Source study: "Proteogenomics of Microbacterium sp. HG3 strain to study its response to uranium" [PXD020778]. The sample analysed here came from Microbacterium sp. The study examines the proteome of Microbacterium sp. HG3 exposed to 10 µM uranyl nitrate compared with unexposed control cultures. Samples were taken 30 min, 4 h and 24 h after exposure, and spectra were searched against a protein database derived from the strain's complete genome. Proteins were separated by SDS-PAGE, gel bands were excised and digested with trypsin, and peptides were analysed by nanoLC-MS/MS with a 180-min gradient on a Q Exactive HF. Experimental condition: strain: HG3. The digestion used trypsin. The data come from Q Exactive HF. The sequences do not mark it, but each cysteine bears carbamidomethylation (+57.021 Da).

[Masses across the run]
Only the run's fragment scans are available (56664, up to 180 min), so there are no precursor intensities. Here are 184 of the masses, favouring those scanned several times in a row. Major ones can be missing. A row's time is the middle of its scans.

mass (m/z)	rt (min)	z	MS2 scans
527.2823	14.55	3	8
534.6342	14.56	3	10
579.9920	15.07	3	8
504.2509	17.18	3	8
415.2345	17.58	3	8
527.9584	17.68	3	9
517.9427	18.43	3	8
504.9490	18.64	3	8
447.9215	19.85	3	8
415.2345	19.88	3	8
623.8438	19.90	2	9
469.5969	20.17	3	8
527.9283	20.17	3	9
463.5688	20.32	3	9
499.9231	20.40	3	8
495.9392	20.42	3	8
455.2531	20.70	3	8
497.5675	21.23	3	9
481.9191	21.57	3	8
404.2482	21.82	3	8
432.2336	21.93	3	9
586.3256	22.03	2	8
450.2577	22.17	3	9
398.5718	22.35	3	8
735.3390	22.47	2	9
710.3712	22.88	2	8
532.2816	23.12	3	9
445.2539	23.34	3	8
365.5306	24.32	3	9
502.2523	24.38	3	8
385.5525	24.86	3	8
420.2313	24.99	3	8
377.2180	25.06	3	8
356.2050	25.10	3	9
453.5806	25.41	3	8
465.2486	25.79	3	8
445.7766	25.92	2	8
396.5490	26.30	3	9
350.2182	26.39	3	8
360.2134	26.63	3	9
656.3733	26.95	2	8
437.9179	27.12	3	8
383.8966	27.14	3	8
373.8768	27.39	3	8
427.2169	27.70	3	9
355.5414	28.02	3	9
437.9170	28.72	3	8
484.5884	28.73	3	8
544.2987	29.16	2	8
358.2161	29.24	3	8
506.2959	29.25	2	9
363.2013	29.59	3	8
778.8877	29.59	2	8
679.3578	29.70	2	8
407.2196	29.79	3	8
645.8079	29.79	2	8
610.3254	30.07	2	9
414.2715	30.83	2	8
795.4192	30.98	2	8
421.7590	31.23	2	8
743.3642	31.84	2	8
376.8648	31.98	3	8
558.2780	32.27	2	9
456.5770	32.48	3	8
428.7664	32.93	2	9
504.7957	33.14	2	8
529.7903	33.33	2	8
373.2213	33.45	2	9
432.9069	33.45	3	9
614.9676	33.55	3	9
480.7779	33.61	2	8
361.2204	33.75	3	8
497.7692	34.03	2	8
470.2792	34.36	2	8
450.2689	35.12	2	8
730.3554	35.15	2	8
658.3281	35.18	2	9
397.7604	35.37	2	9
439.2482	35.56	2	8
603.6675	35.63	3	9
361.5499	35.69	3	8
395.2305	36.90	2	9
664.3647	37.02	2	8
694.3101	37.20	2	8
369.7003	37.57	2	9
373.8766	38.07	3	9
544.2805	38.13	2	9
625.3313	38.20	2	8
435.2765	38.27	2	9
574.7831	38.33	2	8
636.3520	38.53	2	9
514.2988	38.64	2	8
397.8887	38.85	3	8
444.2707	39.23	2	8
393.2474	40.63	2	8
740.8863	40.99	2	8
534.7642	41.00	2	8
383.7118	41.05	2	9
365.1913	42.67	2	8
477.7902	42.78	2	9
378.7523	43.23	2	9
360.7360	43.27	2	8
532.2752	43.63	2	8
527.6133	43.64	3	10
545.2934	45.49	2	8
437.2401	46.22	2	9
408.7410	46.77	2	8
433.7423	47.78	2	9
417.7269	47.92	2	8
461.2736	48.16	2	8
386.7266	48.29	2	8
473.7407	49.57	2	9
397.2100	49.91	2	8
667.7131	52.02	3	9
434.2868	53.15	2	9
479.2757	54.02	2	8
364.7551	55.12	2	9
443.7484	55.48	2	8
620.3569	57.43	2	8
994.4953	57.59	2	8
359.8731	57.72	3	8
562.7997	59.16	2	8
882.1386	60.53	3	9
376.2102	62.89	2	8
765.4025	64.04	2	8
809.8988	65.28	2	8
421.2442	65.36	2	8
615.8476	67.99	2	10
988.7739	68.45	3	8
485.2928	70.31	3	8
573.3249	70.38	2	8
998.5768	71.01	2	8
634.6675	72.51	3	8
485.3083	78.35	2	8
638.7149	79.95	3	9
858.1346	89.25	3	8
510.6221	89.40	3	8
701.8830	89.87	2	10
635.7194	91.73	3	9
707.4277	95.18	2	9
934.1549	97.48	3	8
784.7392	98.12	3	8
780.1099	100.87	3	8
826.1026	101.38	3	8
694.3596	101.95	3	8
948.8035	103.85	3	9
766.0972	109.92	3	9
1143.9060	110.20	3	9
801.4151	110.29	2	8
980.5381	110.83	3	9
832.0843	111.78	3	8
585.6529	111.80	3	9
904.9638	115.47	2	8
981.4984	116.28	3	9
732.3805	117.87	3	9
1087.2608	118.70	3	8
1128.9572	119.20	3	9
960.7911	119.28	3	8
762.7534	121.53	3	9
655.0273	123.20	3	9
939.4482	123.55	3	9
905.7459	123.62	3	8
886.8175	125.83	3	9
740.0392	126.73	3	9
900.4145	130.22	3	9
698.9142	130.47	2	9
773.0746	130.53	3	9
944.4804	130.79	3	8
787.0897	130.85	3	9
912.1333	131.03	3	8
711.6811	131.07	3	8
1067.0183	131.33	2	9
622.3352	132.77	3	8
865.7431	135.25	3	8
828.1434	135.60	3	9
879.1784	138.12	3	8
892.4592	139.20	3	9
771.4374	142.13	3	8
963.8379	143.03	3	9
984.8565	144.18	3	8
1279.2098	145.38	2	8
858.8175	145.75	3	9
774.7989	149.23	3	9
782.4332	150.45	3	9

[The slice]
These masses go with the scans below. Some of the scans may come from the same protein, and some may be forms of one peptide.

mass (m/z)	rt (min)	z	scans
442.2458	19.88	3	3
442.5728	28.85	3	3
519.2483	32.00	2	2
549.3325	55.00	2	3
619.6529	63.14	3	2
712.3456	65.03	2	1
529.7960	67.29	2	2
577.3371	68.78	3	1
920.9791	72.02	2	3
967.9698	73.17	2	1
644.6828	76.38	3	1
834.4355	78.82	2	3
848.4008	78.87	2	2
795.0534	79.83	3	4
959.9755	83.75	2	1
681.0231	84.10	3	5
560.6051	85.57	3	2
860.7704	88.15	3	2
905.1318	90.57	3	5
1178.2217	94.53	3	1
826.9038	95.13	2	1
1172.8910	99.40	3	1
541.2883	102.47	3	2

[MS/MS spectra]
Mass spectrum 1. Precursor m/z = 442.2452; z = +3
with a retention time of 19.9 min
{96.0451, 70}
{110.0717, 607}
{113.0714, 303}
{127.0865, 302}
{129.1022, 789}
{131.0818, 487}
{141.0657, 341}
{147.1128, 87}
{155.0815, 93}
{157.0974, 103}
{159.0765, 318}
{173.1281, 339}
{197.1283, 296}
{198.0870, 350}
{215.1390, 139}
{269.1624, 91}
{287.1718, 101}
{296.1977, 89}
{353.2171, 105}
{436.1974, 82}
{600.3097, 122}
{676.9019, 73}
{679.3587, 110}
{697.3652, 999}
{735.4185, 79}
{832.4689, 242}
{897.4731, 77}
Best match: GTGVLTVPGSHTAK
Assignment confidence: strong, 90%
Assignments:
{96.0451, 70} ?
{110.0717, 607} H immonium
{113.0714, 303} ?
{127.0865, 302} int(PG-CO)
{129.1022, 789} y1-H2O
{131.0818, 487} a2
{141.0657, 341} b2-H2O
{147.1128, 87} y1
{155.0815, 93} int(PG)
{157.0974, 103} int(GV)
{159.0765, 318} b2
{173.1281, 339} ?
{197.1283, 296} int(VP)
{198.0870, 350} b3-H2O
{215.1390, 139} int(LT)
{269.1624, 91} ?
{287.1718, 101} ?
{296.1977, 89} ?
{353.2171, 105} ?
{436.1974, 82} ?
{600.3097, 122} y6
{676.9019, 73} ?
{679.3587, 110} y7-H2O
{697.3652, 999} y7
{735.4185, 79} ?
{832.4689, 242} ?
{897.4731, 77} y9

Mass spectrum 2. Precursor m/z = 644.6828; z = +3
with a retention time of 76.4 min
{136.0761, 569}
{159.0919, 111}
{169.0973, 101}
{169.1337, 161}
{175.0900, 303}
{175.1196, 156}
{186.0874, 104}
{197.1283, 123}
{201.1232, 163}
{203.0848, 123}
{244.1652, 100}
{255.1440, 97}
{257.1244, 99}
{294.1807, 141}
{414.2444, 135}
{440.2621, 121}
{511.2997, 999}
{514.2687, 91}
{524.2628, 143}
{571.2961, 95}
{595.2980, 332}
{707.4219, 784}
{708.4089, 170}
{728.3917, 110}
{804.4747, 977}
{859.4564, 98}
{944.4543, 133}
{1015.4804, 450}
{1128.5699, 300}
Best match: AMFAPFHAAALPPVPAAPR
Assignment confidence: strong, 90%
Assignments:
{136.0761, 569} ?
{159.0919, 111} ?
{169.0973, 101} int(AP)
{169.1337, 161} int(PV-CO)
{175.0900, 303} a2
{175.1196, 156} y1
{186.0874, 104} ?
{197.1283, 123} int(PV)
{201.1232, 163} ?
{203.0848, 123} b2
{244.1652, 100} ?
{255.1440, 97} y2-NH3
{257.1244, 99} ?
{294.1807, 141} int(PPV)
{414.2444, 135} y4
{440.2621, 121} ?
{511.2997, 999} y5
{514.2687, 91} ?
{524.2628, 143} int(PFHAA)
{571.2961, 95} ?
{595.2980, 332} int(PFHAAA)
{707.4219, 784} y7
{708.4089, 170} ?
{728.3917, 110} ?
{804.4747, 977} y8
{859.4564, 98} ?
{944.4543, 133} b9
{1015.4804, 450} b10
{1128.5699, 300} b11

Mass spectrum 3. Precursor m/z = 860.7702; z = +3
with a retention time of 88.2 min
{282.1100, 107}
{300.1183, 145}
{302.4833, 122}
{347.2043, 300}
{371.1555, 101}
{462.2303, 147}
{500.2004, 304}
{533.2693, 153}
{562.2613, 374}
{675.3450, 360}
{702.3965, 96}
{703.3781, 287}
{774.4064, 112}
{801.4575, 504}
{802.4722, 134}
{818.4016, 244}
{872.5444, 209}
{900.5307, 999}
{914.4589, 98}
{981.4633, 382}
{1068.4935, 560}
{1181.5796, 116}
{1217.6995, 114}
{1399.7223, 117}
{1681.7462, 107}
Best match: RVEGIFVVPSDAELSYDAVADTAR
Assignment confidence: strong, 90%
Assignments:
{282.1100, 107} int(PSD-H2O)
{300.1183, 145} int(PSD)
{302.4833, 122} ?
{347.2043, 300} y3
{371.1555, 101} int(PSDA)
{462.2303, 147} y4
{500.2004, 304} int(PSDAE)
{533.2693, 153} y5
{562.2613, 374} ?
{675.3450, 360} ?
{702.3965, 96} b6
{703.3781, 287} y7
{774.4064, 112} ?
{801.4575, 504} b7
{802.4722, 134} ?
{818.4016, 244} y8
{872.5444, 209} ?
{900.5307, 999} b8
{914.4589, 98} ?
{981.4633, 382} y9
{1068.4935, 560} y10
{1181.5796, 116} y11
{1217.6995, 114} ?
{1399.7223, 117} b13
{1681.7462, 107} ?

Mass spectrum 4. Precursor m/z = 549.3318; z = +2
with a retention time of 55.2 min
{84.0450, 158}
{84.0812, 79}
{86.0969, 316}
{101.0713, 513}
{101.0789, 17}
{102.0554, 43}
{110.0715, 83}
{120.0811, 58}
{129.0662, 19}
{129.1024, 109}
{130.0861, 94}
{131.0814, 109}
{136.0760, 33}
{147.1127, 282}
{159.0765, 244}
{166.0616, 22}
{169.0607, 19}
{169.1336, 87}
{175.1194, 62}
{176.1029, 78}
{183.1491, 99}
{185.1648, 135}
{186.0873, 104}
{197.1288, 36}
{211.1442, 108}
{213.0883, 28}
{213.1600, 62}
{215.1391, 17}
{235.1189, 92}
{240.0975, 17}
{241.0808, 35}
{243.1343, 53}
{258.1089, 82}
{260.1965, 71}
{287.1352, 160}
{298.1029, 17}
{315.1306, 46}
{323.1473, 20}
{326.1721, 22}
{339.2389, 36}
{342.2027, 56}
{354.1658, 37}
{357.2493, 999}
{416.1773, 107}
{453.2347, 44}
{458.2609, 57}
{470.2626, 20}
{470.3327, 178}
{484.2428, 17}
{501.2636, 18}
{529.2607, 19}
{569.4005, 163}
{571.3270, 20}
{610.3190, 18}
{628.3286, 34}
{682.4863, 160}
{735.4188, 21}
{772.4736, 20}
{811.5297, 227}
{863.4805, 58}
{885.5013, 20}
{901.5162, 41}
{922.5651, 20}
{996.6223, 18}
Best match: TGQEIVIPLK
Assignment confidence: very strong, 99%
Assignments:
{84.0450, 158} E-H2O immonium
{84.0812, 79} K-NH3 immonium
{86.0969, 316} L/I immonium
{101.0713, 513} Q immonium
{101.0789, 17} ?
{102.0554, 43} E immonium
{110.0715, 83} ?
{120.0811, 58} ?
{129.0662, 19} ?
{129.1024, 109} y1-H2O
{130.0861, 94} y1-NH3
{131.0814, 109} a2
{136.0760, 33} ?
{147.1127, 282} y1
{159.0765, 244} b2
{166.0616, 22} ?
{169.0607, 19} ?
{169.1336, 87} ?
{175.1194, 62} ?
{176.1029, 78} ?
{183.1491, 99} int(IP-CO)
{185.1648, 135} int(IV-CO)
{186.0873, 104} int(GQ)
{197.1288, 36} ?
{211.1442, 108} int(IP)
{213.0883, 28} ?
{213.1600, 62} int(IV)
{215.1391, 17} int(EI-CO)
{235.1189, 92} ?
{240.0975, 17} int(QE-H2O)
{241.0808, 35} ?
{243.1343, 53} int(EI)
{258.1089, 82} int(QE)
{260.1965, 71} y2
{287.1352, 160} b3
{298.1029, 17} ?
{315.1306, 46} int(GQE)
{323.1473, 20} ?
{326.1721, 22} ?
{339.2389, 36} y3-H2O
{342.2027, 56} int(EIV)
{354.1658, 37} ?
{357.2493, 999} y3
{416.1773, 107} b4
{453.2347, 44} ?
{458.2609, 57} ?
{470.2626, 20} int(QEIV)
{470.3327, 178} y4
{484.2428, 17} ?
{501.2636, 18} a5
{529.2607, 19} b5
{569.4005, 163} y5
{571.3270, 20} ?
{610.3190, 18} b6-H2O
{628.3286, 34} b6
{682.4863, 160} y6
{735.4188, 21} ?
{772.4736, 20} ?
{811.5297, 227} y7
{863.4805, 58} ?
{885.5013, 20} ?
{901.5162, 41} ?
{922.5651, 20} y8-NH3
{996.6223, 18} ?

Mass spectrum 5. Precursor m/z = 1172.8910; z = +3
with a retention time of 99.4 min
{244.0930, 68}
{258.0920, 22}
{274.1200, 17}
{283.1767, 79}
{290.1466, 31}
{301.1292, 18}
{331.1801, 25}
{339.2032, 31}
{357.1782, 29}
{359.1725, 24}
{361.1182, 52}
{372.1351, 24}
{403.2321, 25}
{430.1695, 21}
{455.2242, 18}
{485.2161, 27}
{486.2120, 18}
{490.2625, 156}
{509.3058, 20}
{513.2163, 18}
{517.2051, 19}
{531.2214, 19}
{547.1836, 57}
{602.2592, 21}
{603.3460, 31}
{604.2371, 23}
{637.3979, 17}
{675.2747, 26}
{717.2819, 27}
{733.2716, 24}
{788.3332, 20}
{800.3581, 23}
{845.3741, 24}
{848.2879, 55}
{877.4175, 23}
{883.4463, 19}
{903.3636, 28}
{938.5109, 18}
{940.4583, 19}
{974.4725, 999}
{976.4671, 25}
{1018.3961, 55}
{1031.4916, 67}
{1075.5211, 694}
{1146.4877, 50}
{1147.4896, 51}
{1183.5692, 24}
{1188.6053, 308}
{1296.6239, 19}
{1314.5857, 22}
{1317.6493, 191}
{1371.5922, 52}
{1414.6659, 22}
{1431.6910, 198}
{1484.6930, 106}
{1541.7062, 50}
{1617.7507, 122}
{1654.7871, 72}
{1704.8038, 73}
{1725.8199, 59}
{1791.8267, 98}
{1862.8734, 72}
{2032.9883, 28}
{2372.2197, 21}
Best match: AVGMGDADWDKPQIGIASSWNEITPCNLSLDR
Assignment confidence: very strong, 99%
Assignments:
{244.0930, 68} int(NE)
{258.0920, 22} int(PC)
{274.1200, 17} int(SW)
{283.1767, 79} ?
{290.1466, 31} y2
{301.1292, 18} int(WN)
{331.1801, 25} a4
{339.2032, 31} int(PQI)
{357.1782, 29} int(NEI)
{359.1725, 24} b4
{361.1182, 52} int(GMGD)
{372.1351, 24} int(PCN)
{403.2321, 25} y3
{430.1695, 21} int(WNE)
{455.2242, 18} ?
{485.2161, 27} int(PCNL)
{486.2120, 18} ?
{490.2625, 156} y4
{509.3058, 20} int(PQIGI)
{513.2163, 18} b6-H2O
{517.2051, 19} int(SWNE)
{531.2214, 19} b6
{547.1836, 57} ?
{602.2592, 21} b7
{603.3460, 31} y5
{604.2371, 23} ?
{637.3979, 17} ?
{675.2747, 26} ?
{717.2819, 27} b8
{733.2716, 24} ?
{788.3332, 20} ?
{800.3581, 23} ?
{845.3741, 24} ?
{848.2879, 55} ?
{877.4175, 23} y7
{883.4463, 19} ?
{903.3636, 28} b9
{938.5109, 18} ?
{940.4583, 19} ?
{974.4725, 999} y8
{976.4671, 25} ?
{1018.3961, 55} b10
{1031.4916, 67} ?
{1075.5211, 694} y9
{1146.4877, 50} b11
{1147.4896, 51} b11 isotope
{1183.5692, 24} ?
{1188.6053, 308} y10
{1296.6239, 19} ?
{1314.5857, 22} ?
{1317.6493, 191} y11
{1371.5922, 52} b13
{1414.6659, 22} y12-NH3
{1431.6910, 198} y12
{1484.6930, 106} b14
{1541.7062, 50} b15
{1617.7507, 122} y13
{1654.7871, 72} b16
{1704.8038, 73} y14
{1725.8199, 59} b17
{1791.8267, 98} y15
{1862.8734, 72} y16
{2032.9883, 28} y18
{2372.2197, 21} ?

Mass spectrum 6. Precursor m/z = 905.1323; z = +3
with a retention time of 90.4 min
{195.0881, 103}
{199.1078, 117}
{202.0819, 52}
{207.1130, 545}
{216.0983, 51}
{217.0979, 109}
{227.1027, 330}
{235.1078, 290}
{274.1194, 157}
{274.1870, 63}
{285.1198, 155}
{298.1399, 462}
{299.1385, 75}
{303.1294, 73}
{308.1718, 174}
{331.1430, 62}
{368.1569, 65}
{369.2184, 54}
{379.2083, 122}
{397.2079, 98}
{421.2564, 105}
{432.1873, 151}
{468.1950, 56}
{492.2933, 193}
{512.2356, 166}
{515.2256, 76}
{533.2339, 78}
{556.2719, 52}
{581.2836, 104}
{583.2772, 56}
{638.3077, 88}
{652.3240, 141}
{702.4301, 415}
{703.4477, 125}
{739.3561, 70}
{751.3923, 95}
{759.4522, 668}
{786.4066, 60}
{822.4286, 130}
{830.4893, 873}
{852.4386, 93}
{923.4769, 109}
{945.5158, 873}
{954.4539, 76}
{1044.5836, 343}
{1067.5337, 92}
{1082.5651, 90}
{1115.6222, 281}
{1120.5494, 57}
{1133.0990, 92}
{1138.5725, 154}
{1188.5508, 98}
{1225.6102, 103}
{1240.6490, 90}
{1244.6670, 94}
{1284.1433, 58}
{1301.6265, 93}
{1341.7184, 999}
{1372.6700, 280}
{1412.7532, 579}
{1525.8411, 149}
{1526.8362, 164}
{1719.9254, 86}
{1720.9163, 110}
Best match: FSGGTTGLCIGHIAPEAVDAGPIAFVR
Assignment confidence: very strong, 99%
Assignments:
{195.0881, 103} int(GH)
{199.1078, 117} int(PE-CO)
{202.0819, 52} int(SGG)
{207.1130, 545} a2
{216.0983, 51} int(GGT)
{217.0979, 109} b2-H2O
{227.1027, 330} int(PE)
{235.1078, 290} b2
{274.1194, 157} b3-H2O
{274.1870, 63} y2
{285.1198, 155} ?
{298.1399, 462} int(APE)
{299.1385, 75} ?
{303.1294, 73} int(SGGT)
{308.1718, 174} int(IGH)
{331.1430, 62} b4-H2O
{368.1569, 65} ?
{369.2184, 54} ?
{379.2083, 122} int(GHIA)
{397.2079, 98} int(PEAV)
{421.2564, 105} y3
{432.1873, 151} b5-H2O
{468.1950, 56} ?
{492.2933, 193} y4
{512.2356, 166} int(PEAVD)
{515.2256, 76} ?
{533.2339, 78} b6-H2O
{556.2719, 52} ?
{581.2836, 104} ?
{583.2772, 56} int(PEAVDA)
{638.3077, 88} ?
{652.3240, 141} ?
{702.4301, 415} y6
{703.4477, 125} ?
{739.3561, 70} ?
{751.3923, 95} ?
{759.4522, 668} y7
{786.4066, 60} ?
{822.4286, 130} ?
{830.4893, 873} y8
{852.4386, 93} ?
{923.4769, 109} ?
{945.5158, 873} y9
{954.4539, 76} ?
{1044.5836, 343} y10
{1067.5337, 92} ?
{1082.5651, 90} ?
{1115.6222, 281} y11
{1120.5494, 57} ?
{1133.0990, 92} ?
{1138.5725, 154} ?
{1188.5508, 98} b12
{1225.6102, 103} ?
{1240.6490, 90} ?
{1244.6670, 94} y12
{1284.1433, 58} ?
{1301.6265, 93} b13
{1341.7184, 999} y13
{1372.6700, 280} b14
{1412.7532, 579} y14
{1525.8411, 149} y15
{1526.8362, 164} y15 isotope
{1719.9254, 86} y17
{1720.9163, 110} y17 isotope

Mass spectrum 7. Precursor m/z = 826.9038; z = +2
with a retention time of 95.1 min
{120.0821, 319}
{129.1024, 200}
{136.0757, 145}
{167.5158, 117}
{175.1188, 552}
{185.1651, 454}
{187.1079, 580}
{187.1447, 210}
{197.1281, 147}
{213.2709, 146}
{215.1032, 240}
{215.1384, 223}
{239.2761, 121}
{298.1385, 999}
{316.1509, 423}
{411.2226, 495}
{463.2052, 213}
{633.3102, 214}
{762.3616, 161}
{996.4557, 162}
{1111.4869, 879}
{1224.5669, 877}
Best match: DVTIIDSFEAVGACR
Assignment confidence: very strong, 99%
Assignments:
{120.0821, 319} F immonium
{129.1024, 200} ?
{136.0757, 145} ?
{167.5158, 117} ?
{175.1188, 552} y1
{185.1651, 454} ?
{187.1079, 580} a2
{187.1447, 210} int(TI-CO)
{197.1281, 147} int(TI-H2O)
{213.2709, 146} ?
{215.1032, 240} b2
{215.1384, 223} int(TI)
{239.2761, 121} ?
{298.1385, 999} b3-H2O
{316.1509, 423} b3
{411.2226, 495} b4-H2O
{463.2052, 213} y4
{633.3102, 214} y6
{762.3616, 161} y7
{996.4557, 162} y9
{1111.4869, 879} y10
{1224.5669, 877} y11

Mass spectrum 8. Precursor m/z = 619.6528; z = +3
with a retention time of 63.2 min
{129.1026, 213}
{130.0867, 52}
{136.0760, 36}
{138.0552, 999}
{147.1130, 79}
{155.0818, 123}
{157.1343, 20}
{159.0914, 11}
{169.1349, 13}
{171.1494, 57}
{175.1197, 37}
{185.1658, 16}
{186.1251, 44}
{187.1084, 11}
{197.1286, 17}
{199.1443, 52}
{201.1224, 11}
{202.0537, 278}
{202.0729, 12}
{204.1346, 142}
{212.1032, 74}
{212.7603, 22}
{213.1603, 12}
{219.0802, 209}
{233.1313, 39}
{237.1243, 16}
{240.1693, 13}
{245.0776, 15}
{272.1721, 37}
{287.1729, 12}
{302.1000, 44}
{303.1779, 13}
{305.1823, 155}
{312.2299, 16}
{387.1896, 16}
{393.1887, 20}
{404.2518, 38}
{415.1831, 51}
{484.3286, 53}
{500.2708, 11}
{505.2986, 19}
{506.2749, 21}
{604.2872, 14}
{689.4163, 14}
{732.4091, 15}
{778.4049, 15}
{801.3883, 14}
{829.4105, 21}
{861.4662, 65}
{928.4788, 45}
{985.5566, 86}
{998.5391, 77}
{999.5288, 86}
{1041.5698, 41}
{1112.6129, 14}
Best match: AM[Oxidation]LDEGLLHGDALTVTGK
Assignment confidence: very strong, 99%
Assignments:
{129.1026, 213} y1-H2O
{130.0867, 52} y1-NH3
{136.0760, 36} ?
{138.0552, 999} ?
{147.1130, 79} y1
{155.0818, 123} b2-CH4SO
{157.1343, 20} ?
{159.0914, 11} ?
{169.1349, 13} ?
{171.1494, 57} ?
{175.1197, 37} ?
{185.1658, 16} ?
{186.1251, 44} y2-H2O
{187.1084, 11} y2-NH3
{197.1286, 17} ?
{199.1443, 52} ?
{201.1224, 11} ?
{202.0537, 278} ?
{202.0729, 12} ?
{204.1346, 142} y2
{212.1032, 74} ?
{212.7603, 22} ?
{213.1603, 12} ?
{219.0802, 209} b2
{233.1313, 39} ?
{237.1243, 16} ?
{240.1693, 13} ?
{245.0776, 15} ?
{272.1721, 37} ?
{287.1729, 12} y3-H2O
{302.1000, 44} int(DEG)
{303.1779, 13} ?
{305.1823, 155} y3
{312.2299, 16} ?
{387.1896, 16} ?
{393.1887, 20} ?
{404.2518, 38} y4
{415.1831, 51} int(LDEG)
{484.3286, 53} ?
{500.2708, 11} ?
{505.2986, 19} y5
{506.2749, 21} ?
{604.2872, 14} ?
{689.4163, 14} y7
{732.4091, 15} ?
{778.4049, 15} ?
{801.3883, 14} ?
{829.4105, 21} ?
{861.4662, 65} y9
{928.4788, 45} ?
{985.5566, 86} ?
{998.5391, 77} ?
{999.5288, 86} ?
{1041.5698, 41} ?
{1112.6129, 14} ?
Probably co-isolated: VVIVDDDPLVR [z=2] - y1 175.12, b2 199.14, b3 312.23, y4 484.33, y7 829.41, y8 928.48

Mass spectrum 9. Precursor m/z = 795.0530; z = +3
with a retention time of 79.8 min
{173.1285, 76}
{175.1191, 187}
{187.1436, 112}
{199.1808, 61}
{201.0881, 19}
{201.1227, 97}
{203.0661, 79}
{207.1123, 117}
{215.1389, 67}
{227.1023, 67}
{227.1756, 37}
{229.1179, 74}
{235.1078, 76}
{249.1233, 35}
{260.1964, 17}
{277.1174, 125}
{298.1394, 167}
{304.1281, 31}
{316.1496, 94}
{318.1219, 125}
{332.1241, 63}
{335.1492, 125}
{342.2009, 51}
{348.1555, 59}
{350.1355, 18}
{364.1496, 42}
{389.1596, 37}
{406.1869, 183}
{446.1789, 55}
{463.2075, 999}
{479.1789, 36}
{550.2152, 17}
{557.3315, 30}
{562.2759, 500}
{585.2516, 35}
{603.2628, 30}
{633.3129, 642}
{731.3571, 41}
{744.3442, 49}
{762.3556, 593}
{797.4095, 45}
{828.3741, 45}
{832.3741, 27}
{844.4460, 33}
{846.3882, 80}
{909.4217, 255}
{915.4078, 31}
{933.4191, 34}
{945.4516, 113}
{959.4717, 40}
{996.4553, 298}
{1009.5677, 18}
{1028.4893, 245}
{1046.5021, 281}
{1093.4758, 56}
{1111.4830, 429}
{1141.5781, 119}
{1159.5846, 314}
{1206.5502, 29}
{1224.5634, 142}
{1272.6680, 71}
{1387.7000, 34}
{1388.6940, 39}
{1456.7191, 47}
Relative to scan 7, this peptide measures about 730.34 Da heavier. Recurring here: scan 7's y1, y4, y6, y7, y9, y10 and y11. Moved by the same mass: that scan's b2 to 945.45 (b9 here), b3 to 1046.50 (b10 here).
Best match: LSDGTEKDVTIIDSFEAVGACR
Assignment confidence: very strong, 99%
Assignments:
{173.1285, 76} a2
{175.1191, 187} y1
{187.1436, 112} int(TI-CO)
{199.1808, 61} int(II-CO)
{201.0881, 19} int(EA)
{201.1227, 97} b2
{203.0661, 79} int(SD)
{207.1123, 117} int(SF-CO)
{215.1389, 67} int(TI)
{227.1023, 67} ?
{227.1756, 37} int(II)
{229.1179, 74} int(ID)
{235.1078, 76} int(SF)
{249.1233, 35} int(FE-CO)
{260.1964, 17} ?
{277.1174, 125} int(FE)
{298.1394, 167} b3-H2O
{304.1281, 31} ?
{316.1496, 94} b3
{318.1219, 125} y2-NH3
{332.1241, 63} int(DSF-H2O)
{335.1492, 125} y2
{342.2009, 51} int(IID)
{348.1555, 59} int(FEA)
{350.1355, 18} int(DSF)
{364.1496, 42} int(SFE)
{389.1596, 37} y3-NH3
{406.1869, 183} y3
{446.1789, 55} y4-NH3
{463.2075, 999} y4
{479.1789, 36} int(DSFE)
{550.2152, 17} ?
{557.3315, 30} ?
{562.2759, 500} y5
{585.2516, 35} b6-H2O
{603.2628, 30} b6
{633.3129, 642} y6
{731.3571, 41} b7
{744.3442, 49} y7-H2O
{762.3556, 593} y7
{797.4095, 45} ?
{828.3741, 45} b8-H2O
{832.3741, 27} ?
{844.4460, 33} ?
{846.3882, 80} b8
{909.4217, 255} y8
{915.4078, 31} ?
{933.4191, 34} ?
{945.4516, 113} b9
{959.4717, 40} ?
{996.4553, 298} y9
{1009.5677, 18} ?
{1028.4893, 245} b10-H2O
{1046.5021, 281} b10
{1093.4758, 56} y10-H2O
{1111.4830, 429} y10
{1141.5781, 119} b11-H2O
{1159.5846, 314} b11
{1206.5502, 29} y11-H2O
{1224.5634, 142} y11
{1272.6680, 71} b12
{1387.7000, 34} b13
{1388.6940, 39} b13 isotope
{1456.7191, 47} b14-H2O

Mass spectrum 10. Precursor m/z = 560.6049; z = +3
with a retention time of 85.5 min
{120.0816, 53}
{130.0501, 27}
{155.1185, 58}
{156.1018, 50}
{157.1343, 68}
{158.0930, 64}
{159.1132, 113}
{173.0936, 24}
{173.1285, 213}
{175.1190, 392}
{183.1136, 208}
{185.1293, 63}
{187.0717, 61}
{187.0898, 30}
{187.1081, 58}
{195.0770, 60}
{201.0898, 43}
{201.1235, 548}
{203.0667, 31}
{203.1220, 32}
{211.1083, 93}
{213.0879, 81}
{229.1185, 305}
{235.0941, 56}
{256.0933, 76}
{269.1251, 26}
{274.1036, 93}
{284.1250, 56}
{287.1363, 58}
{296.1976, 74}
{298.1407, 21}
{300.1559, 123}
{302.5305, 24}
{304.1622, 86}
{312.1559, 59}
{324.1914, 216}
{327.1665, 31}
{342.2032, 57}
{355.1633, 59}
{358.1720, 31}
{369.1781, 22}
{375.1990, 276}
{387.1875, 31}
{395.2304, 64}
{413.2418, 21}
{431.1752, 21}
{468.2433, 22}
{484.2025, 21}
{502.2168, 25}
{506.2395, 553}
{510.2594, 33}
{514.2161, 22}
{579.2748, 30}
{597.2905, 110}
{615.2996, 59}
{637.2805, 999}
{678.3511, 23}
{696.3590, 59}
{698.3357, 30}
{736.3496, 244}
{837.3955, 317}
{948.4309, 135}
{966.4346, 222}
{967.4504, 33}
Best match: EVIADSVETVMMAER
Assignment confidence: very strong, 99%
Assignments:
{120.0816, 53} ?
{130.0501, 27} ?
{155.1185, 58} ?
{156.1018, 50} ?
{157.1343, 68} int(IA-CO)
{158.0930, 64} y1-NH3
{159.1132, 113} int(SV-CO)
{173.0936, 24} ?
{173.1285, 213} ?
{175.1190, 392} y1
{183.1136, 208} ?
{185.1293, 63} int(IA)
{187.0717, 61} int(AD)
{187.0898, 30} ?
{187.1081, 58} int(SV)
{195.0770, 60} ?
{201.0898, 43} ?
{201.1235, 548} a2
{203.0667, 31} int(DS)
{203.1220, 32} ?
{211.1083, 93} b2-H2O
{213.0879, 81} ?
{229.1185, 305} b2
{235.0941, 56} ?
{256.0933, 76} int(ADS-H2O)
{269.1251, 26} ?
{274.1036, 93} int(ADS)
{284.1250, 56} ?
{287.1363, 58} y2-NH3
{296.1976, 74} ?
{298.1407, 21} ?
{300.1559, 123} int(IAD)
{302.5305, 24} ?
{304.1622, 86} y2
{312.1559, 59} ?
{324.1914, 216} b3-H2O
{327.1665, 31} ?
{342.2032, 57} b3
{355.1633, 59} ?
{358.1720, 31} y3-NH3
{369.1781, 22} ?
{375.1990, 276} y3
{387.1875, 31} int(IADS)
{395.2304, 64} b4-H2O
{413.2418, 21} b4
{431.1752, 21} int(DSVE)
{468.2433, 22} ?
{484.2025, 21} ?
{502.2168, 25} ?
{506.2395, 553} y4
{510.2594, 33} b5-H2O
{514.2161, 22} ?
{579.2748, 30} ?
{597.2905, 110} b6-H2O
{615.2996, 59} b6
{637.2805, 999} y5
{678.3511, 23} ?
{696.3590, 59} b7-H2O
{698.3357, 30} ?
{736.3496, 244} y6
{837.3955, 317} y7
{948.4309, 135} y8-H2O
{966.4346, 222} y8
{967.4504, 33} ?

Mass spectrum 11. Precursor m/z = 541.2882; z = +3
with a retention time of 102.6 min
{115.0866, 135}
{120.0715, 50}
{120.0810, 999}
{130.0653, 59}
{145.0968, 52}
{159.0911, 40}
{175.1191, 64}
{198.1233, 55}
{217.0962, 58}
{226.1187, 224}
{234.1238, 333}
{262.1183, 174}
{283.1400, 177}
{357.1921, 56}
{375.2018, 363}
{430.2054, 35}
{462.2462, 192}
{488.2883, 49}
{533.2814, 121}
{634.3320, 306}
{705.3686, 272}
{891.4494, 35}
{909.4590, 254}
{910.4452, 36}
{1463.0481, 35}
Best match: NFLIPQGFATAWTR
Assignment confidence: very strong, 99%
Assignments:
{115.0866, 135} ?
{120.0715, 50} ?
{120.0810, 999} F immonium
{130.0653, 59} ?
{145.0968, 52} ?
{159.0911, 40} W immonium
{175.1191, 64} y1
{198.1233, 55} int(PQ-CO)
{217.0962, 58} ?
{226.1187, 224} int(PQ)
{234.1238, 333} a2
{262.1183, 174} b2
{283.1400, 177} int(PQG)
{357.1921, 56} b3-H2O
{375.2018, 363} b3
{430.2054, 35} int(PQGF)
{462.2462, 192} y3
{488.2883, 49} b4
{533.2814, 121} y4
{634.3320, 306} y5
{705.3686, 272} y6
{891.4494, 35} y8-H2O
{909.4590, 254} y8
{910.4452, 36} ?
{1463.0481, 35} ?

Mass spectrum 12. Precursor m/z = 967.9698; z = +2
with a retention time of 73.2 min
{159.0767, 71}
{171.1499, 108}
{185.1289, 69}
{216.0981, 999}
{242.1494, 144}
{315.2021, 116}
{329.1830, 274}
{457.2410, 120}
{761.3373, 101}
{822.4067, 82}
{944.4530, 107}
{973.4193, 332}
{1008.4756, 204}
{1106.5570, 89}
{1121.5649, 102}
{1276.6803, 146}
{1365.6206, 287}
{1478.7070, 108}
Best match: SQLQIDEIDADSALAM[Oxidation]AK
Assignment confidence: strong, 90%
Assignments:
{159.0767, 71} int(SA)
{171.1499, 108} ?
{185.1289, 69} int(AL)
{216.0981, 999} b2
{242.1494, 144} int(QL)
{315.2021, 116} ?
{329.1830, 274} b3
{457.2410, 120} b4
{761.3373, 101} ?
{822.4067, 82} y8
{944.4530, 107} ?
{973.4193, 332} ?
{1008.4756, 204} y10
{1106.5570, 89} ?
{1121.5649, 102} y11
{1276.6803, 146} ?
{1365.6206, 287} y13
{1478.7070, 108} y14

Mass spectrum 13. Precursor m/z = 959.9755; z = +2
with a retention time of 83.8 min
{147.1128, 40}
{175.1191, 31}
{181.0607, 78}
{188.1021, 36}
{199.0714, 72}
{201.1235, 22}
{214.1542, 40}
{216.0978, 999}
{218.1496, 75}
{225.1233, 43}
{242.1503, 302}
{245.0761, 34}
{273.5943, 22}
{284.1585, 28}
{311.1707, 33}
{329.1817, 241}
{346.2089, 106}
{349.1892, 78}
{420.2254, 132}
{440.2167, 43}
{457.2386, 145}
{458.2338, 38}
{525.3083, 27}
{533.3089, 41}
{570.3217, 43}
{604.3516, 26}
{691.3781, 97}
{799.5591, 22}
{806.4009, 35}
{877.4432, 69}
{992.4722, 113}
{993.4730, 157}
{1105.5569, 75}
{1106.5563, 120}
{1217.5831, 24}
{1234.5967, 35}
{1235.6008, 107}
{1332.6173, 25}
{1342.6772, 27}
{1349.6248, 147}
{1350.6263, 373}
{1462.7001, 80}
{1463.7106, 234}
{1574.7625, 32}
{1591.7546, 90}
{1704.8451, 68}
Relative to scan 12, the neutral mass is about 15.99 Da lighter. The peaks in common include that scan's b2, b3 and b4. Shifted by that mass: scan 12's y8 to 806.40, y10 to 992.47, y11 to 1105.56, y13 to 1349.62, y14 to 1462.70.
Best match: SQLQIDEIDADSALAMAK
Assignment confidence: very strong, 99%
Assignments:
{147.1128, 40} y1
{175.1191, 31} ?
{181.0607, 78} ?
{188.1021, 36} a2
{199.0714, 72} b2-NH3
{201.1235, 22} y2-NH3
{214.1542, 40} int(QL-CO)
{216.0978, 999} b2
{218.1496, 75} y2
{225.1233, 43} ?
{242.1503, 302} int(QL)
{245.0761, 34} int(DE)
{273.5943, 22} ?
{284.1585, 28} ?
{311.1707, 33} b3-H2O
{329.1817, 241} b3
{346.2089, 106} ?
{349.1892, 78} y3
{420.2254, 132} y4
{440.2167, 43} b4-NH3
{457.2386, 145} b4
{458.2338, 38} ?
{525.3083, 27} ?
{533.3089, 41} y5
{570.3217, 43} b5
{604.3516, 26} y6
{691.3781, 97} y7
{799.5591, 22} ?
{806.4009, 35} y8
{877.4432, 69} y9
{992.4722, 113} y10
{993.4730, 157} ?
{1105.5569, 75} y11
{1106.5563, 120} ?
{1217.5831, 24} y12-NH3
{1234.5967, 35} y12
{1235.6008, 107} ?
{1332.6173, 25} ?
{1342.6772, 27} ?
{1349.6248, 147} y13
{1350.6263, 373} ?
{1462.7001, 80} y14
{1463.7106, 234} ?
{1574.7625, 32} ?
{1591.7546, 90} ?
{1704.8451, 68} ?

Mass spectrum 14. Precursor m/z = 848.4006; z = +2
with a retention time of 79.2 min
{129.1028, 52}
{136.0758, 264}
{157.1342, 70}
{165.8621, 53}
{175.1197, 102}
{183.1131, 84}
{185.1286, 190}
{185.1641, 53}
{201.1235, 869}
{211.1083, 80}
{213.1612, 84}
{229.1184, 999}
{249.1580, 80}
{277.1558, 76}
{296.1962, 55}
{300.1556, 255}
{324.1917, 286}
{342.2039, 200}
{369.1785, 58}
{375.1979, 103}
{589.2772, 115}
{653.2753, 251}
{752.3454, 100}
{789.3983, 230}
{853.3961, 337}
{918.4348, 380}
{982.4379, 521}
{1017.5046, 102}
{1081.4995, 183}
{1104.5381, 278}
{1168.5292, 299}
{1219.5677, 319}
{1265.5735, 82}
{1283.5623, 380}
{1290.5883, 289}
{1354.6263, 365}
Compared with scan 10, the neutral mass is about 15.99 Da heavier. The peaks in common include scan 10's b2, b3, y1 and y3. Moved by the same mass: scan 10's y5 to 653.28, y6 to 752.35, y7 to 853.40, y8 to 982.44.
Best match: EVIADSVETVMM[Oxidation]AER
Assignment confidence: weak, 55%
Other candidates: EVIADSVETVM[Oxidation]MAER (weak, 40%)
Assignments (top candidate):
{129.1028, 52} ?
{136.0758, 264} ?
{157.1342, 70} int(IA-CO)
{165.8621, 53} ?
{175.1197, 102} y1
{183.1131, 84} ?
{185.1286, 190} int(IA)
{185.1641, 53} int(VI-CO)
{201.1235, 869} a2
{211.1083, 80} b2-H2O
{213.1612, 84} int(VI)
{229.1184, 999} b2
{249.1580, 80} ?
{277.1558, 76} ?
{296.1962, 55} ?
{300.1556, 255} int(IAD)
{324.1917, 286} b3-H2O
{342.2039, 200} b3
{369.1785, 58} ?
{375.1979, 103} y3
{589.2772, 115} y5-CH4SO
{653.2753, 251} y5
{752.3454, 100} y6
{789.3983, 230} y7-CH4SO
{853.3961, 337} y7
{918.4348, 380} y8-CH4SO
{982.4379, 521} y8
{1017.5046, 102} y9-CH4SO
{1081.4995, 183} y9
{1104.5381, 278} y10-CH4SO
{1168.5292, 299} y10
{1219.5677, 319} y11-CH4SO
{1265.5735, 82} y11-H2O
{1283.5623, 380} y11
{1290.5883, 289} ?
{1354.6263, 365} ?

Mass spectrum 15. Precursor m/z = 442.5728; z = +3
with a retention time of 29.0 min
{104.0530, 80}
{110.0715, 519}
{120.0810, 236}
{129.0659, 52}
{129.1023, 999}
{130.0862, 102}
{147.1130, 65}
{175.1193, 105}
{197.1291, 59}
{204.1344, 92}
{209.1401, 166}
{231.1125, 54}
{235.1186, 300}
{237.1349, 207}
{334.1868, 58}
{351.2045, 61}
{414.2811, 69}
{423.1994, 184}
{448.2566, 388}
Best match: VPHVADMKPFGK
Assignment confidence: very strong, 99%
Assignments:
{104.0530, 80} M immonium
{110.0715, 519} H immonium
{120.0810, 236} F immonium
{129.0659, 52} ?
{129.1023, 999} y1-H2O
{130.0862, 102} y1-NH3
{147.1130, 65} y1
{175.1193, 105} ?
{197.1291, 59} b2
{204.1344, 92} y2
{209.1401, 166} int(HV-CO)
{231.1125, 54} ?
{235.1186, 300} int(PH)
{237.1349, 207} int(HV)
{334.1868, 58} b3
{351.2045, 61} y3
{414.2811, 69} ?
{423.1994, 184} int(HVAD)
{448.2566, 388} y4

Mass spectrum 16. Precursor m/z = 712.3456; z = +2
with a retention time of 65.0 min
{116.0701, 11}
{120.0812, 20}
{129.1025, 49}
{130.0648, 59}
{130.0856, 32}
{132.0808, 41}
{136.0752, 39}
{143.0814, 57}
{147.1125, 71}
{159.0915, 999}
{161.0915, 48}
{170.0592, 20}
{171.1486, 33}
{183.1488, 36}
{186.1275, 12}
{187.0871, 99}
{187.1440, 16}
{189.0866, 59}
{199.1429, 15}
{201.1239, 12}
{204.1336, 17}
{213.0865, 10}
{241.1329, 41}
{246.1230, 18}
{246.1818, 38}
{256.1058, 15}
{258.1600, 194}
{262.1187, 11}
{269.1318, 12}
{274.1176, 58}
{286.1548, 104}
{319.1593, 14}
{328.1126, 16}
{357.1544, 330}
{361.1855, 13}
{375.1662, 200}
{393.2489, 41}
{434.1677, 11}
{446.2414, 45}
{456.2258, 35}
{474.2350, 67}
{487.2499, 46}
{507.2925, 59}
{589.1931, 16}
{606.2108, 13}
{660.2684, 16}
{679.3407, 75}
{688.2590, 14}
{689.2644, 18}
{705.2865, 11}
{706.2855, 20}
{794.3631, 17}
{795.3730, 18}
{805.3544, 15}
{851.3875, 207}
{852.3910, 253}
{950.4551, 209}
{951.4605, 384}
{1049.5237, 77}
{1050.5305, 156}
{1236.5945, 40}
Best match: TSWVVGDGDNFVK
Assignment confidence: very strong, 99%
Assignments:
{116.0701, 11} ?
{120.0812, 20} F immonium
{129.1025, 49} y1-H2O
{130.0648, 59} ?
{130.0856, 32} y1-NH3
{132.0808, 41} ?
{136.0752, 39} ?
{143.0814, 57} ?
{147.1125, 71} y1
{159.0915, 999} W immonium
{161.0915, 48} a2
{170.0592, 20} ?
{171.1486, 33} int(VV-CO)
{183.1488, 36} ?
{186.1275, 12} ?
{187.0871, 99} ?
{187.1440, 16} ?
{189.0866, 59} b2
{199.1429, 15} int(VV)
{201.1239, 12} ?
{204.1336, 17} ?
{213.0865, 10} ?
{241.1329, 41} ?
{246.1230, 18} int(SW-CO)
{246.1818, 38} y2
{256.1058, 15} int(SW-H2O)
{258.1600, 194} int(WV-CO)
{262.1187, 11} int(NF)
{269.1318, 12} ?
{274.1176, 58} int(SW)
{286.1548, 104} int(WV)
{319.1593, 14} ?
{328.1126, 16} ?
{357.1544, 330} b3-H2O
{361.1855, 13} int(NFV)
{375.1662, 200} b3
{393.2489, 41} y3
{434.1677, 11} int(GDNF)
{446.2414, 45} a4
{456.2258, 35} b4-H2O
{474.2350, 67} b4
{487.2499, 46} ?
{507.2925, 59} y4
{589.1931, 16} ?
{606.2108, 13} ?
{660.2684, 16} ?
{679.3407, 75} y6
{688.2590, 14} ?
{689.2644, 18} ?
{705.2865, 11} ?
{706.2855, 20} ?
{794.3631, 17} y7
{795.3730, 18} ?
{805.3544, 15} ?
{851.3875, 207} y8
{852.3910, 253} ?
{950.4551, 209} y9
{951.4605, 384} ?
{1049.5237, 77} y10
{1050.5305, 156} ?
{1236.5945, 40} ?

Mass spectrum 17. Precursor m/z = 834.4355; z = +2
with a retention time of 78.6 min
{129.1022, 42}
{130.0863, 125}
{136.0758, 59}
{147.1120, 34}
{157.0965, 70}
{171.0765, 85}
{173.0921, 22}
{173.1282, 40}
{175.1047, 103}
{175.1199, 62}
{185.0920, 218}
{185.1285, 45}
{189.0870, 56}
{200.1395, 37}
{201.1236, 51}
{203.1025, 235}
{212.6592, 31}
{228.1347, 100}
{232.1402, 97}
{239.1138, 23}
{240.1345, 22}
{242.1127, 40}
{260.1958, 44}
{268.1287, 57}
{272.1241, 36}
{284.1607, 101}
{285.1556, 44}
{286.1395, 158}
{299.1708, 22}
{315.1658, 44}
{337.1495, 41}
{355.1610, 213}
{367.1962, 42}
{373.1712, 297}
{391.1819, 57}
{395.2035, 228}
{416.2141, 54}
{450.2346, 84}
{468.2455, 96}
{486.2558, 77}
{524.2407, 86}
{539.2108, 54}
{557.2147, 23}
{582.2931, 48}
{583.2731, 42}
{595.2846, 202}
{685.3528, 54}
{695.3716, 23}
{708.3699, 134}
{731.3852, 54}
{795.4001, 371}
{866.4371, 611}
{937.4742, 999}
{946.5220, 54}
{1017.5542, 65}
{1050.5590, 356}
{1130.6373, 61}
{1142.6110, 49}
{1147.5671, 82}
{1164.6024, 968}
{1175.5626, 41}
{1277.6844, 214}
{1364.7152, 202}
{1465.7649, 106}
Best match: TTTSINLAASLAEYGR
Assignment confidence: very strong, 99%
Assignments:
{129.1022, 42} ?
{130.0863, 125} ?
{136.0758, 59} Y immonium
{147.1120, 34} ?
{157.0965, 70} ?
{171.0765, 85} int(TS-H2O)
{173.0921, 22} ?
{173.1282, 40} int(SI-CO)
{175.1047, 103} ?
{175.1199, 62} y1
{185.0920, 218} b2-H2O
{185.1285, 45} int(LA)
{189.0870, 56} int(TS)
{200.1395, 37} int(IN-CO)
{201.1236, 51} int(SI)
{203.1025, 235} b2
{212.6592, 31} ?
{228.1347, 100} int(IN)
{232.1402, 97} y2
{239.1138, 23} ?
{240.1345, 22} ?
{242.1127, 40} ?
{260.1958, 44} ?
{268.1287, 57} ?
{272.1241, 36} ?
{284.1607, 101} ?
{285.1556, 44} ?
{286.1395, 158} b3-H2O
{299.1708, 22} int(NLA)
{315.1658, 44} int(SIN)
{337.1495, 41} ?
{355.1610, 213} ?
{367.1962, 42} ?
{373.1712, 297} b4-H2O
{391.1819, 57} b4
{395.2035, 228} y3
{416.2141, 54} int(TSIN)
{450.2346, 84} ?
{468.2455, 96} ?
{486.2558, 77} b5-H2O
{524.2407, 86} ?
{539.2108, 54} ?
{557.2147, 23} ?
{582.2931, 48} ?
{583.2731, 42} ?
{595.2846, 202} y5
{685.3528, 54} ?
{695.3716, 23} ?
{708.3699, 134} y6
{731.3852, 54} ?
{795.4001, 371} y7
{866.4371, 611} y8
{937.4742, 999} y9
{946.5220, 54} ?
{1017.5542, 65} ?
{1050.5590, 356} y10
{1130.6373, 61} ?
{1142.6110, 49} ?
{1147.5671, 82} y11-NH3
{1164.6024, 968} y11
{1175.5626, 41} ?
{1277.6844, 214} y12
{1364.7152, 202} y13
{1465.7649, 106} y14

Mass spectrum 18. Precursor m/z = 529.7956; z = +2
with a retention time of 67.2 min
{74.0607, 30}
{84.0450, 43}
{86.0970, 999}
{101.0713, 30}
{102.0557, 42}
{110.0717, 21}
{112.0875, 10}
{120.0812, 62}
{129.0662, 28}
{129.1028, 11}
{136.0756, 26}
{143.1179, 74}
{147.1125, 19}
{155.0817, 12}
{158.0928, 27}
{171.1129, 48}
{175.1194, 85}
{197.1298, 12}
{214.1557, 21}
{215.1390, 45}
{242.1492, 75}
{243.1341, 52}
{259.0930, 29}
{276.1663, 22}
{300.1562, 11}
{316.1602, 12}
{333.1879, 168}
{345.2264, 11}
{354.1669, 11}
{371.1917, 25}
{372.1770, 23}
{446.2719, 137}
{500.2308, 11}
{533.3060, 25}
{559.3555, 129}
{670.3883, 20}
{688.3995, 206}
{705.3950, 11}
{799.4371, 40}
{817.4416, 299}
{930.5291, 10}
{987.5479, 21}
Best match: AGIEELLGTR
Assignment confidence: very strong, 99%
Assignments:
{74.0607, 30} T immonium
{84.0450, 43} E-H2O immonium
{86.0970, 999} L/I immonium
{101.0713, 30} a2
{102.0557, 42} E immonium
{110.0717, 21} ?
{112.0875, 10} R-NH3 immonium
{120.0812, 62} ?
{129.0662, 28} b2
{129.1028, 11} ?
{136.0756, 26} ?
{143.1179, 74} int(GI-CO)
{147.1125, 19} ?
{155.0817, 12} ?
{158.0928, 27} y1-NH3
{171.1129, 48} int(GI)
{175.1194, 85} y1
{197.1298, 12} ?
{214.1557, 21} a3
{215.1390, 45} int(IE-CO)
{242.1492, 75} b3
{243.1341, 52} int(IE)
{259.0930, 29} int(EE)
{276.1663, 22} y2
{300.1562, 11} int(GIE)
{316.1602, 12} y3-NH3
{333.1879, 168} y3
{345.2264, 11} ?
{354.1669, 11} int(IEE-H2O)
{371.1917, 25} b4
{372.1770, 23} int(IEE)
{446.2719, 137} y4
{500.2308, 11} b5
{533.3060, 25} ?
{559.3555, 129} y5
{670.3883, 20} y6-H2O
{688.3995, 206} y6
{705.3950, 11} ?
{799.4371, 40} y7-H2O
{817.4416, 299} y7
{930.5291, 10} y8
{987.5479, 21} y9

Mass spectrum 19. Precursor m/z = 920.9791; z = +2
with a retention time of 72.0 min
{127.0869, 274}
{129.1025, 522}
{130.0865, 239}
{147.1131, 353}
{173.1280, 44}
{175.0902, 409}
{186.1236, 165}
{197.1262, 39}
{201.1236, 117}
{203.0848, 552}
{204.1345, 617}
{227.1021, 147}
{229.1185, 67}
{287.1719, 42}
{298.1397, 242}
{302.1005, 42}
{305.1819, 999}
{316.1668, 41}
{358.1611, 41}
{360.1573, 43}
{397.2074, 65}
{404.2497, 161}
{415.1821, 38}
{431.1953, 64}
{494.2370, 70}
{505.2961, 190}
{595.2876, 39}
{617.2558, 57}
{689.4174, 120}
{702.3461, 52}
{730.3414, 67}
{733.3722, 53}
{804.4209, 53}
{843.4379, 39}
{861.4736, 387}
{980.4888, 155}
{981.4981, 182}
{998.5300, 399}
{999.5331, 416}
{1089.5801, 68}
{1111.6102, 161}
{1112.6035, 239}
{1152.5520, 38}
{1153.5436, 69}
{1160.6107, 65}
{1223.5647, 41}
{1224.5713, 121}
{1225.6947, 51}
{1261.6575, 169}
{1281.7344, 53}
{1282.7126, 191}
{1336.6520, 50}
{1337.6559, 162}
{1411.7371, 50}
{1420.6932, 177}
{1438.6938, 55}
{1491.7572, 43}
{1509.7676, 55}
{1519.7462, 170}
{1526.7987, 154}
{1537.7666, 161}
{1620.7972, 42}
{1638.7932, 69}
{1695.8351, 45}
Compared with scan 8, this peptide measures about 15.99 Da lighter. Shared peaks include that scan's y1, y2, y3, y4, y5, y7 and y9. Moved by the same mass: that scan's b2 to 203.08.
Best match: AMLDEGLLHGDALTVTGK
Assignment confidence: very strong, 99%
Assignments:
{127.0869, 274} ?
{129.1025, 522} y1-H2O
{130.0865, 239} y1-NH3
{147.1131, 353} y1
{173.1280, 44} int(TV-CO)
{175.0902, 409} a2
{186.1236, 165} y2-H2O
{197.1262, 39} ?
{201.1236, 117} int(TV)
{203.0848, 552} b2
{204.1345, 617} y2
{227.1021, 147} ?
{229.1185, 67} int(LD)
{287.1719, 42} y3-H2O
{298.1397, 242} ?
{302.1005, 42} int(DEG)
{305.1819, 999} y3
{316.1668, 41} b3
{358.1611, 41} int(LDE)
{360.1573, 43} int(MLD)
{397.2074, 65} ?
{404.2497, 161} y4
{415.1821, 38} int(LDEG)
{431.1953, 64} b4
{494.2370, 70} ?
{505.2961, 190} y5
{595.2876, 39} ?
{617.2558, 57} b6
{689.4174, 120} y7
{702.3461, 52} a7
{730.3414, 67} b7
{733.3722, 53} ?
{804.4209, 53} ?
{843.4379, 39} b8
{861.4736, 387} y9
{980.4888, 155} b9
{981.4981, 182} y10-NH3
{998.5300, 399} y10
{999.5331, 416} y10 isotope
{1089.5801, 68} ?
{1111.6102, 161} y11
{1112.6035, 239} ?
{1152.5520, 38} b11
{1153.5436, 69} ?
{1160.6107, 65} ?
{1223.5647, 41} b12
{1224.5713, 121} ?
{1225.6947, 51} ?
{1261.6575, 169} ?
{1281.7344, 53} y13
{1282.7126, 191} ?
{1336.6520, 50} b13
{1337.6559, 162} ?
{1411.7371, 50} ?
{1420.6932, 177} ?
{1438.6938, 55} ?
{1491.7572, 43} ?
{1509.7676, 55} ?
{1519.7462, 170} ?
{1526.7987, 154} ?
{1537.7666, 161} ?
{1620.7972, 42} ?
{1638.7932, 69} ?
{1695.8351, 45} ?
Probably co-isolated: LAPEAVTATALAGEDITAK [z=2] - y7 733.37, y11 1089.58, y12 1160.61, y13 1261.66

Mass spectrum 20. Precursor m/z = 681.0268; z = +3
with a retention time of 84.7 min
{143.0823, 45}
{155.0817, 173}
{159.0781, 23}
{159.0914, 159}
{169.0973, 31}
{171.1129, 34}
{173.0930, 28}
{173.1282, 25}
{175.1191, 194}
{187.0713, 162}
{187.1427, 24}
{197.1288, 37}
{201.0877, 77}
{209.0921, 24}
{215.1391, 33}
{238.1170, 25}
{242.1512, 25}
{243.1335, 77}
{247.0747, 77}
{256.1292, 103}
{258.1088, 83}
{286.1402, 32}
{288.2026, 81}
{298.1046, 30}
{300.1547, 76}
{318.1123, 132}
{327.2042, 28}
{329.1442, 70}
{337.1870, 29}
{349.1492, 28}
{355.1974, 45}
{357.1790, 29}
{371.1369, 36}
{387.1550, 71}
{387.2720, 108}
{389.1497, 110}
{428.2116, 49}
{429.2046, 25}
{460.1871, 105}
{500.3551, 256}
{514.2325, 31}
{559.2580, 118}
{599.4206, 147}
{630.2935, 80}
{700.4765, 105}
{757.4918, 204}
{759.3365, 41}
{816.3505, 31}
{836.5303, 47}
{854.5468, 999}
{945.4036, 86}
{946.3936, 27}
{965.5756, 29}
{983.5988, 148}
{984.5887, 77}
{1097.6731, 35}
Best match: AAMDAVAEGEIEPGTVIVIR
Assignment confidence: very strong, 99%
Assignments:
{143.0823, 45} b2
{155.0817, 173} int(PG)
{159.0781, 23} int(GT)
{159.0914, 159} ?
{169.0973, 31} ?
{171.1129, 34} int(AV)
{173.0930, 28} int(AE-CO)
{173.1282, 25} ?
{175.1191, 194} y1
{187.0713, 162} int(DA)
{187.1427, 24} ?
{197.1288, 37} ?
{201.0877, 77} int(AE)
{209.0921, 24} ?
{215.1391, 33} int(EI-CO)
{238.1170, 25} int(PGT-H2O)
{242.1512, 25} int(AVA)
{243.1335, 77} int(EI)
{247.0747, 77} int(MD)
{256.1292, 103} int(PGT)
{258.1088, 83} int(AEG)
{286.1402, 32} int(DAV)
{288.2026, 81} y2
{298.1046, 30} ?
{300.1547, 76} int(VAE)
{318.1123, 132} int(AMD)
{327.2042, 28} ?
{329.1442, 70} ?
{337.1870, 29} ?
{349.1492, 28} ?
{355.1974, 45} int(PGTV)
{357.1790, 29} int(DAVA)
{371.1369, 36} b4-H2O
{387.1550, 71} int(AEGE)
{387.2720, 108} y3
{389.1497, 110} b4
{428.2116, 49} ?
{429.2046, 25} ?
{460.1871, 105} b5
{500.3551, 256} y4
{514.2325, 31} ?
{559.2580, 118} b6
{599.4206, 147} y5
{630.2935, 80} b7
{700.4765, 105} y6
{757.4918, 204} y7
{759.3365, 41} b8
{816.3505, 31} b9
{836.5303, 47} y8-H2O
{854.5468, 999} y8
{945.4036, 86} b10
{946.3936, 27} ?
{965.5756, 29} y9-H2O
{983.5988, 148} y9
{984.5887, 77} ?
{1097.6731, 35} ?

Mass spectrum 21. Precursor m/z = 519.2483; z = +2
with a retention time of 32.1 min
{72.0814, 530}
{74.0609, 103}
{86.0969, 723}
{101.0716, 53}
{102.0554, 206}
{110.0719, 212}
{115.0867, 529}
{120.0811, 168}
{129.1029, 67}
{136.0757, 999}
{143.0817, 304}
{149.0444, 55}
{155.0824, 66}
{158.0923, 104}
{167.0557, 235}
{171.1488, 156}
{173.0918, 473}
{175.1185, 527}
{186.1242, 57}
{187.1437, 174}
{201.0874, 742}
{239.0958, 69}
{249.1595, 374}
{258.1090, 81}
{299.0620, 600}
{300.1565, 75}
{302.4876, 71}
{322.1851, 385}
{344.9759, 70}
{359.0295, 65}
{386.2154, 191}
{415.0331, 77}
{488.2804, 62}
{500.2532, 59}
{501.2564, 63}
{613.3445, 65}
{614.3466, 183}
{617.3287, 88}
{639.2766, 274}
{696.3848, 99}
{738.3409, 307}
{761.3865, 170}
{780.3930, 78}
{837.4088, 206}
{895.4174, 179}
Best match: AEVVSDDFR
Assignment confidence: very strong, 99%
Assignments:
{72.0814, 530} V immonium
{74.0609, 103} ?
{86.0969, 723} ?
{101.0716, 53} ?
{102.0554, 206} E immonium
{110.0719, 212} ?
{115.0867, 529} ?
{120.0811, 168} F immonium
{129.1029, 67} ?
{136.0757, 999} ?
{143.0817, 304} ?
{149.0444, 55} ?
{155.0824, 66} ?
{158.0923, 104} y1-NH3
{167.0557, 235} ?
{171.1488, 156} ?
{173.0918, 473} a2
{175.1185, 527} y1
{186.1242, 57} ?
{187.1437, 174} ?
{201.0874, 742} b2
{239.0958, 69} ?
{249.1595, 374} ?
{258.1090, 81} ?
{299.0620, 600} ?
{300.1565, 75} b3
{302.4876, 71} ?
{322.1851, 385} y2
{344.9759, 70} ?
{359.0295, 65} ?
{386.2154, 191} ?
{415.0331, 77} ?
{488.2804, 62} ?
{500.2532, 59} ?
{501.2564, 63} ?
{613.3445, 65} ?
{614.3466, 183} ?
{617.3287, 88} ?
{639.2766, 274} y5
{696.3848, 99} ?
{738.3409, 307} y6
{761.3865, 170} ?
{780.3930, 78} ?
{837.4088, 206} y7
{895.4174, 179} ?
Probably co-isolated: AADYEEALR [z=2] - b2 143.08, b3 258.11, y4 488.28, y5 617.33, y6 780.39, y7 895.42

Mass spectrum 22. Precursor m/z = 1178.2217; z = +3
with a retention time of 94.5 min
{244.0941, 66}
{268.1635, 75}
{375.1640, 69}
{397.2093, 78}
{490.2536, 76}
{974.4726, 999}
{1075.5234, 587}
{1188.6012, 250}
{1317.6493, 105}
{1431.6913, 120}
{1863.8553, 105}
Relative to scan 5, this peptide measures about 15.99 Da heavier. Shared peaks include that scan's y4, y8, y9, y10, y11 and y12. Shifted by that mass: scan 5's b4 to 375.16.
Best match: AVGM[Oxidation]GDADWDKPQIGIASSWNEITPCNLSLDR
Assignment confidence: weak, 60%
Assignments:
{244.0941, 66} int(NE)
{268.1635, 75} ?
{375.1640, 69} b4
{397.2093, 78} ?
{490.2536, 76} y4
{974.4726, 999} y8
{1075.5234, 587} y9
{1188.6012, 250} y10
{1317.6493, 105} y11
{1431.6913, 120} y12
{1863.8553, 105} ?

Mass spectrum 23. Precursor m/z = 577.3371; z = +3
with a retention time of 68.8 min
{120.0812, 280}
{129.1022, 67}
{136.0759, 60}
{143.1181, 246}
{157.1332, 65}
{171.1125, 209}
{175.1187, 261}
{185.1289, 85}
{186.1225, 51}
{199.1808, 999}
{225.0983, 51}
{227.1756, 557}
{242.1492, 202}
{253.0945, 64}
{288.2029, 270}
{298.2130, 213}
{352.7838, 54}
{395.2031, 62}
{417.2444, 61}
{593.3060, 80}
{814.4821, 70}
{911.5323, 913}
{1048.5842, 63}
Best match: LLAVAVDHPGGVALEIR
Assignment confidence: very strong, 99%
Assignments:
{120.0812, 280} ?
{129.1022, 67} ?
{136.0759, 60} ?
{143.1181, 246} int(AV-CO)
{157.1332, 65} int(LA-CO)
{171.1125, 209} int(AV)
{175.1187, 261} y1
{185.1289, 85} int(LA)
{186.1225, 51} ?
{199.1808, 999} a2
{225.0983, 51} int(DH-CO)
{227.1756, 557} b2
{242.1492, 202} int(AVA)
{253.0945, 64} int(DH)
{288.2029, 270} y2
{298.2130, 213} b3
{352.7838, 54} ?
{395.2031, 62} ?
{417.2444, 61} y3
{593.3060, 80} ?
{814.4821, 70} y8
{911.5323, 913} y9
{1048.5842, 63} y10

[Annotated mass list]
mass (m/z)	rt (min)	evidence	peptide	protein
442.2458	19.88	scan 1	GTGVLTVPGSHTAK	FAD-dependent oxidoreductase (A0ACD4B4V6)
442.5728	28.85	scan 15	VPHVADMKPFGK	ilvD
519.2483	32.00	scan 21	AEVVSDDFR	-
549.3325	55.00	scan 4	TGQEIVIPLK	-
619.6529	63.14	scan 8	AM[Oxidation]LDEGLLHGDALTVTGK	ilvD
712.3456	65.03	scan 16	TSWVVGDGDNFVK	-
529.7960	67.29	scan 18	AGIEELLGTR	-
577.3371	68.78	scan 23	LLAVAVDHPGGVALEIR	-
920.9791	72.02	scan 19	AMLDEGLLHGDALTVTGK	ilvD
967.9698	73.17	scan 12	SQLQIDEIDADSALAM[Oxidation]AK	-
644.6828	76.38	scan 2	AMFAPFHAAALPPVPAAPR	-
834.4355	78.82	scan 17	TTTSINLAASLAEYGR	-
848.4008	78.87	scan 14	EVIADSVETVMM[Oxidation]AER (site uncertain)	ilvD
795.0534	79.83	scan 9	LSDGTEKDVTIIDSFEAVGACR	ilvD
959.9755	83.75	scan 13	SQLQIDEIDADSALAMAK	-
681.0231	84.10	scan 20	AAMDAVAEGEIEPGTVIVIR	ilvD
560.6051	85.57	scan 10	EVIADSVETVMMAER	ilvD
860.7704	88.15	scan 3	RVEGIFVVPSDAELSYDAVADTAR	-
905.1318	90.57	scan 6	FSGGTTGLCIGHIAPEAVDAGPIAFVR	ilvD
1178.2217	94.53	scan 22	AVGM[Oxidation]GDADWDKPQIGIASSWNEITPCNLSLDR (uncertain)	ilvD, if the peptide is right
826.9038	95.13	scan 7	DVTIIDSFEAVGACR	ilvD
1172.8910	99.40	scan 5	AVGMGDADWDKPQIGIASSWNEITPCNLSLDR	ilvD
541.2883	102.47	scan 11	NFLIPQGFATAWTR	rplI

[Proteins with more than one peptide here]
- Scans 5, 6, 7, 8, 9, 10, 14, 15, 19 and 20: 8 peptides of Dihydroxy-acid dehydratase (ilvD, A0AAD3X7C0, Microbacterium maritypicum). These scans cover residues 36-67, 110-124, 167-188, 317-328, 346-363, 431-450 and 487-513 of its 572 residues. Scan 22 may belong here too.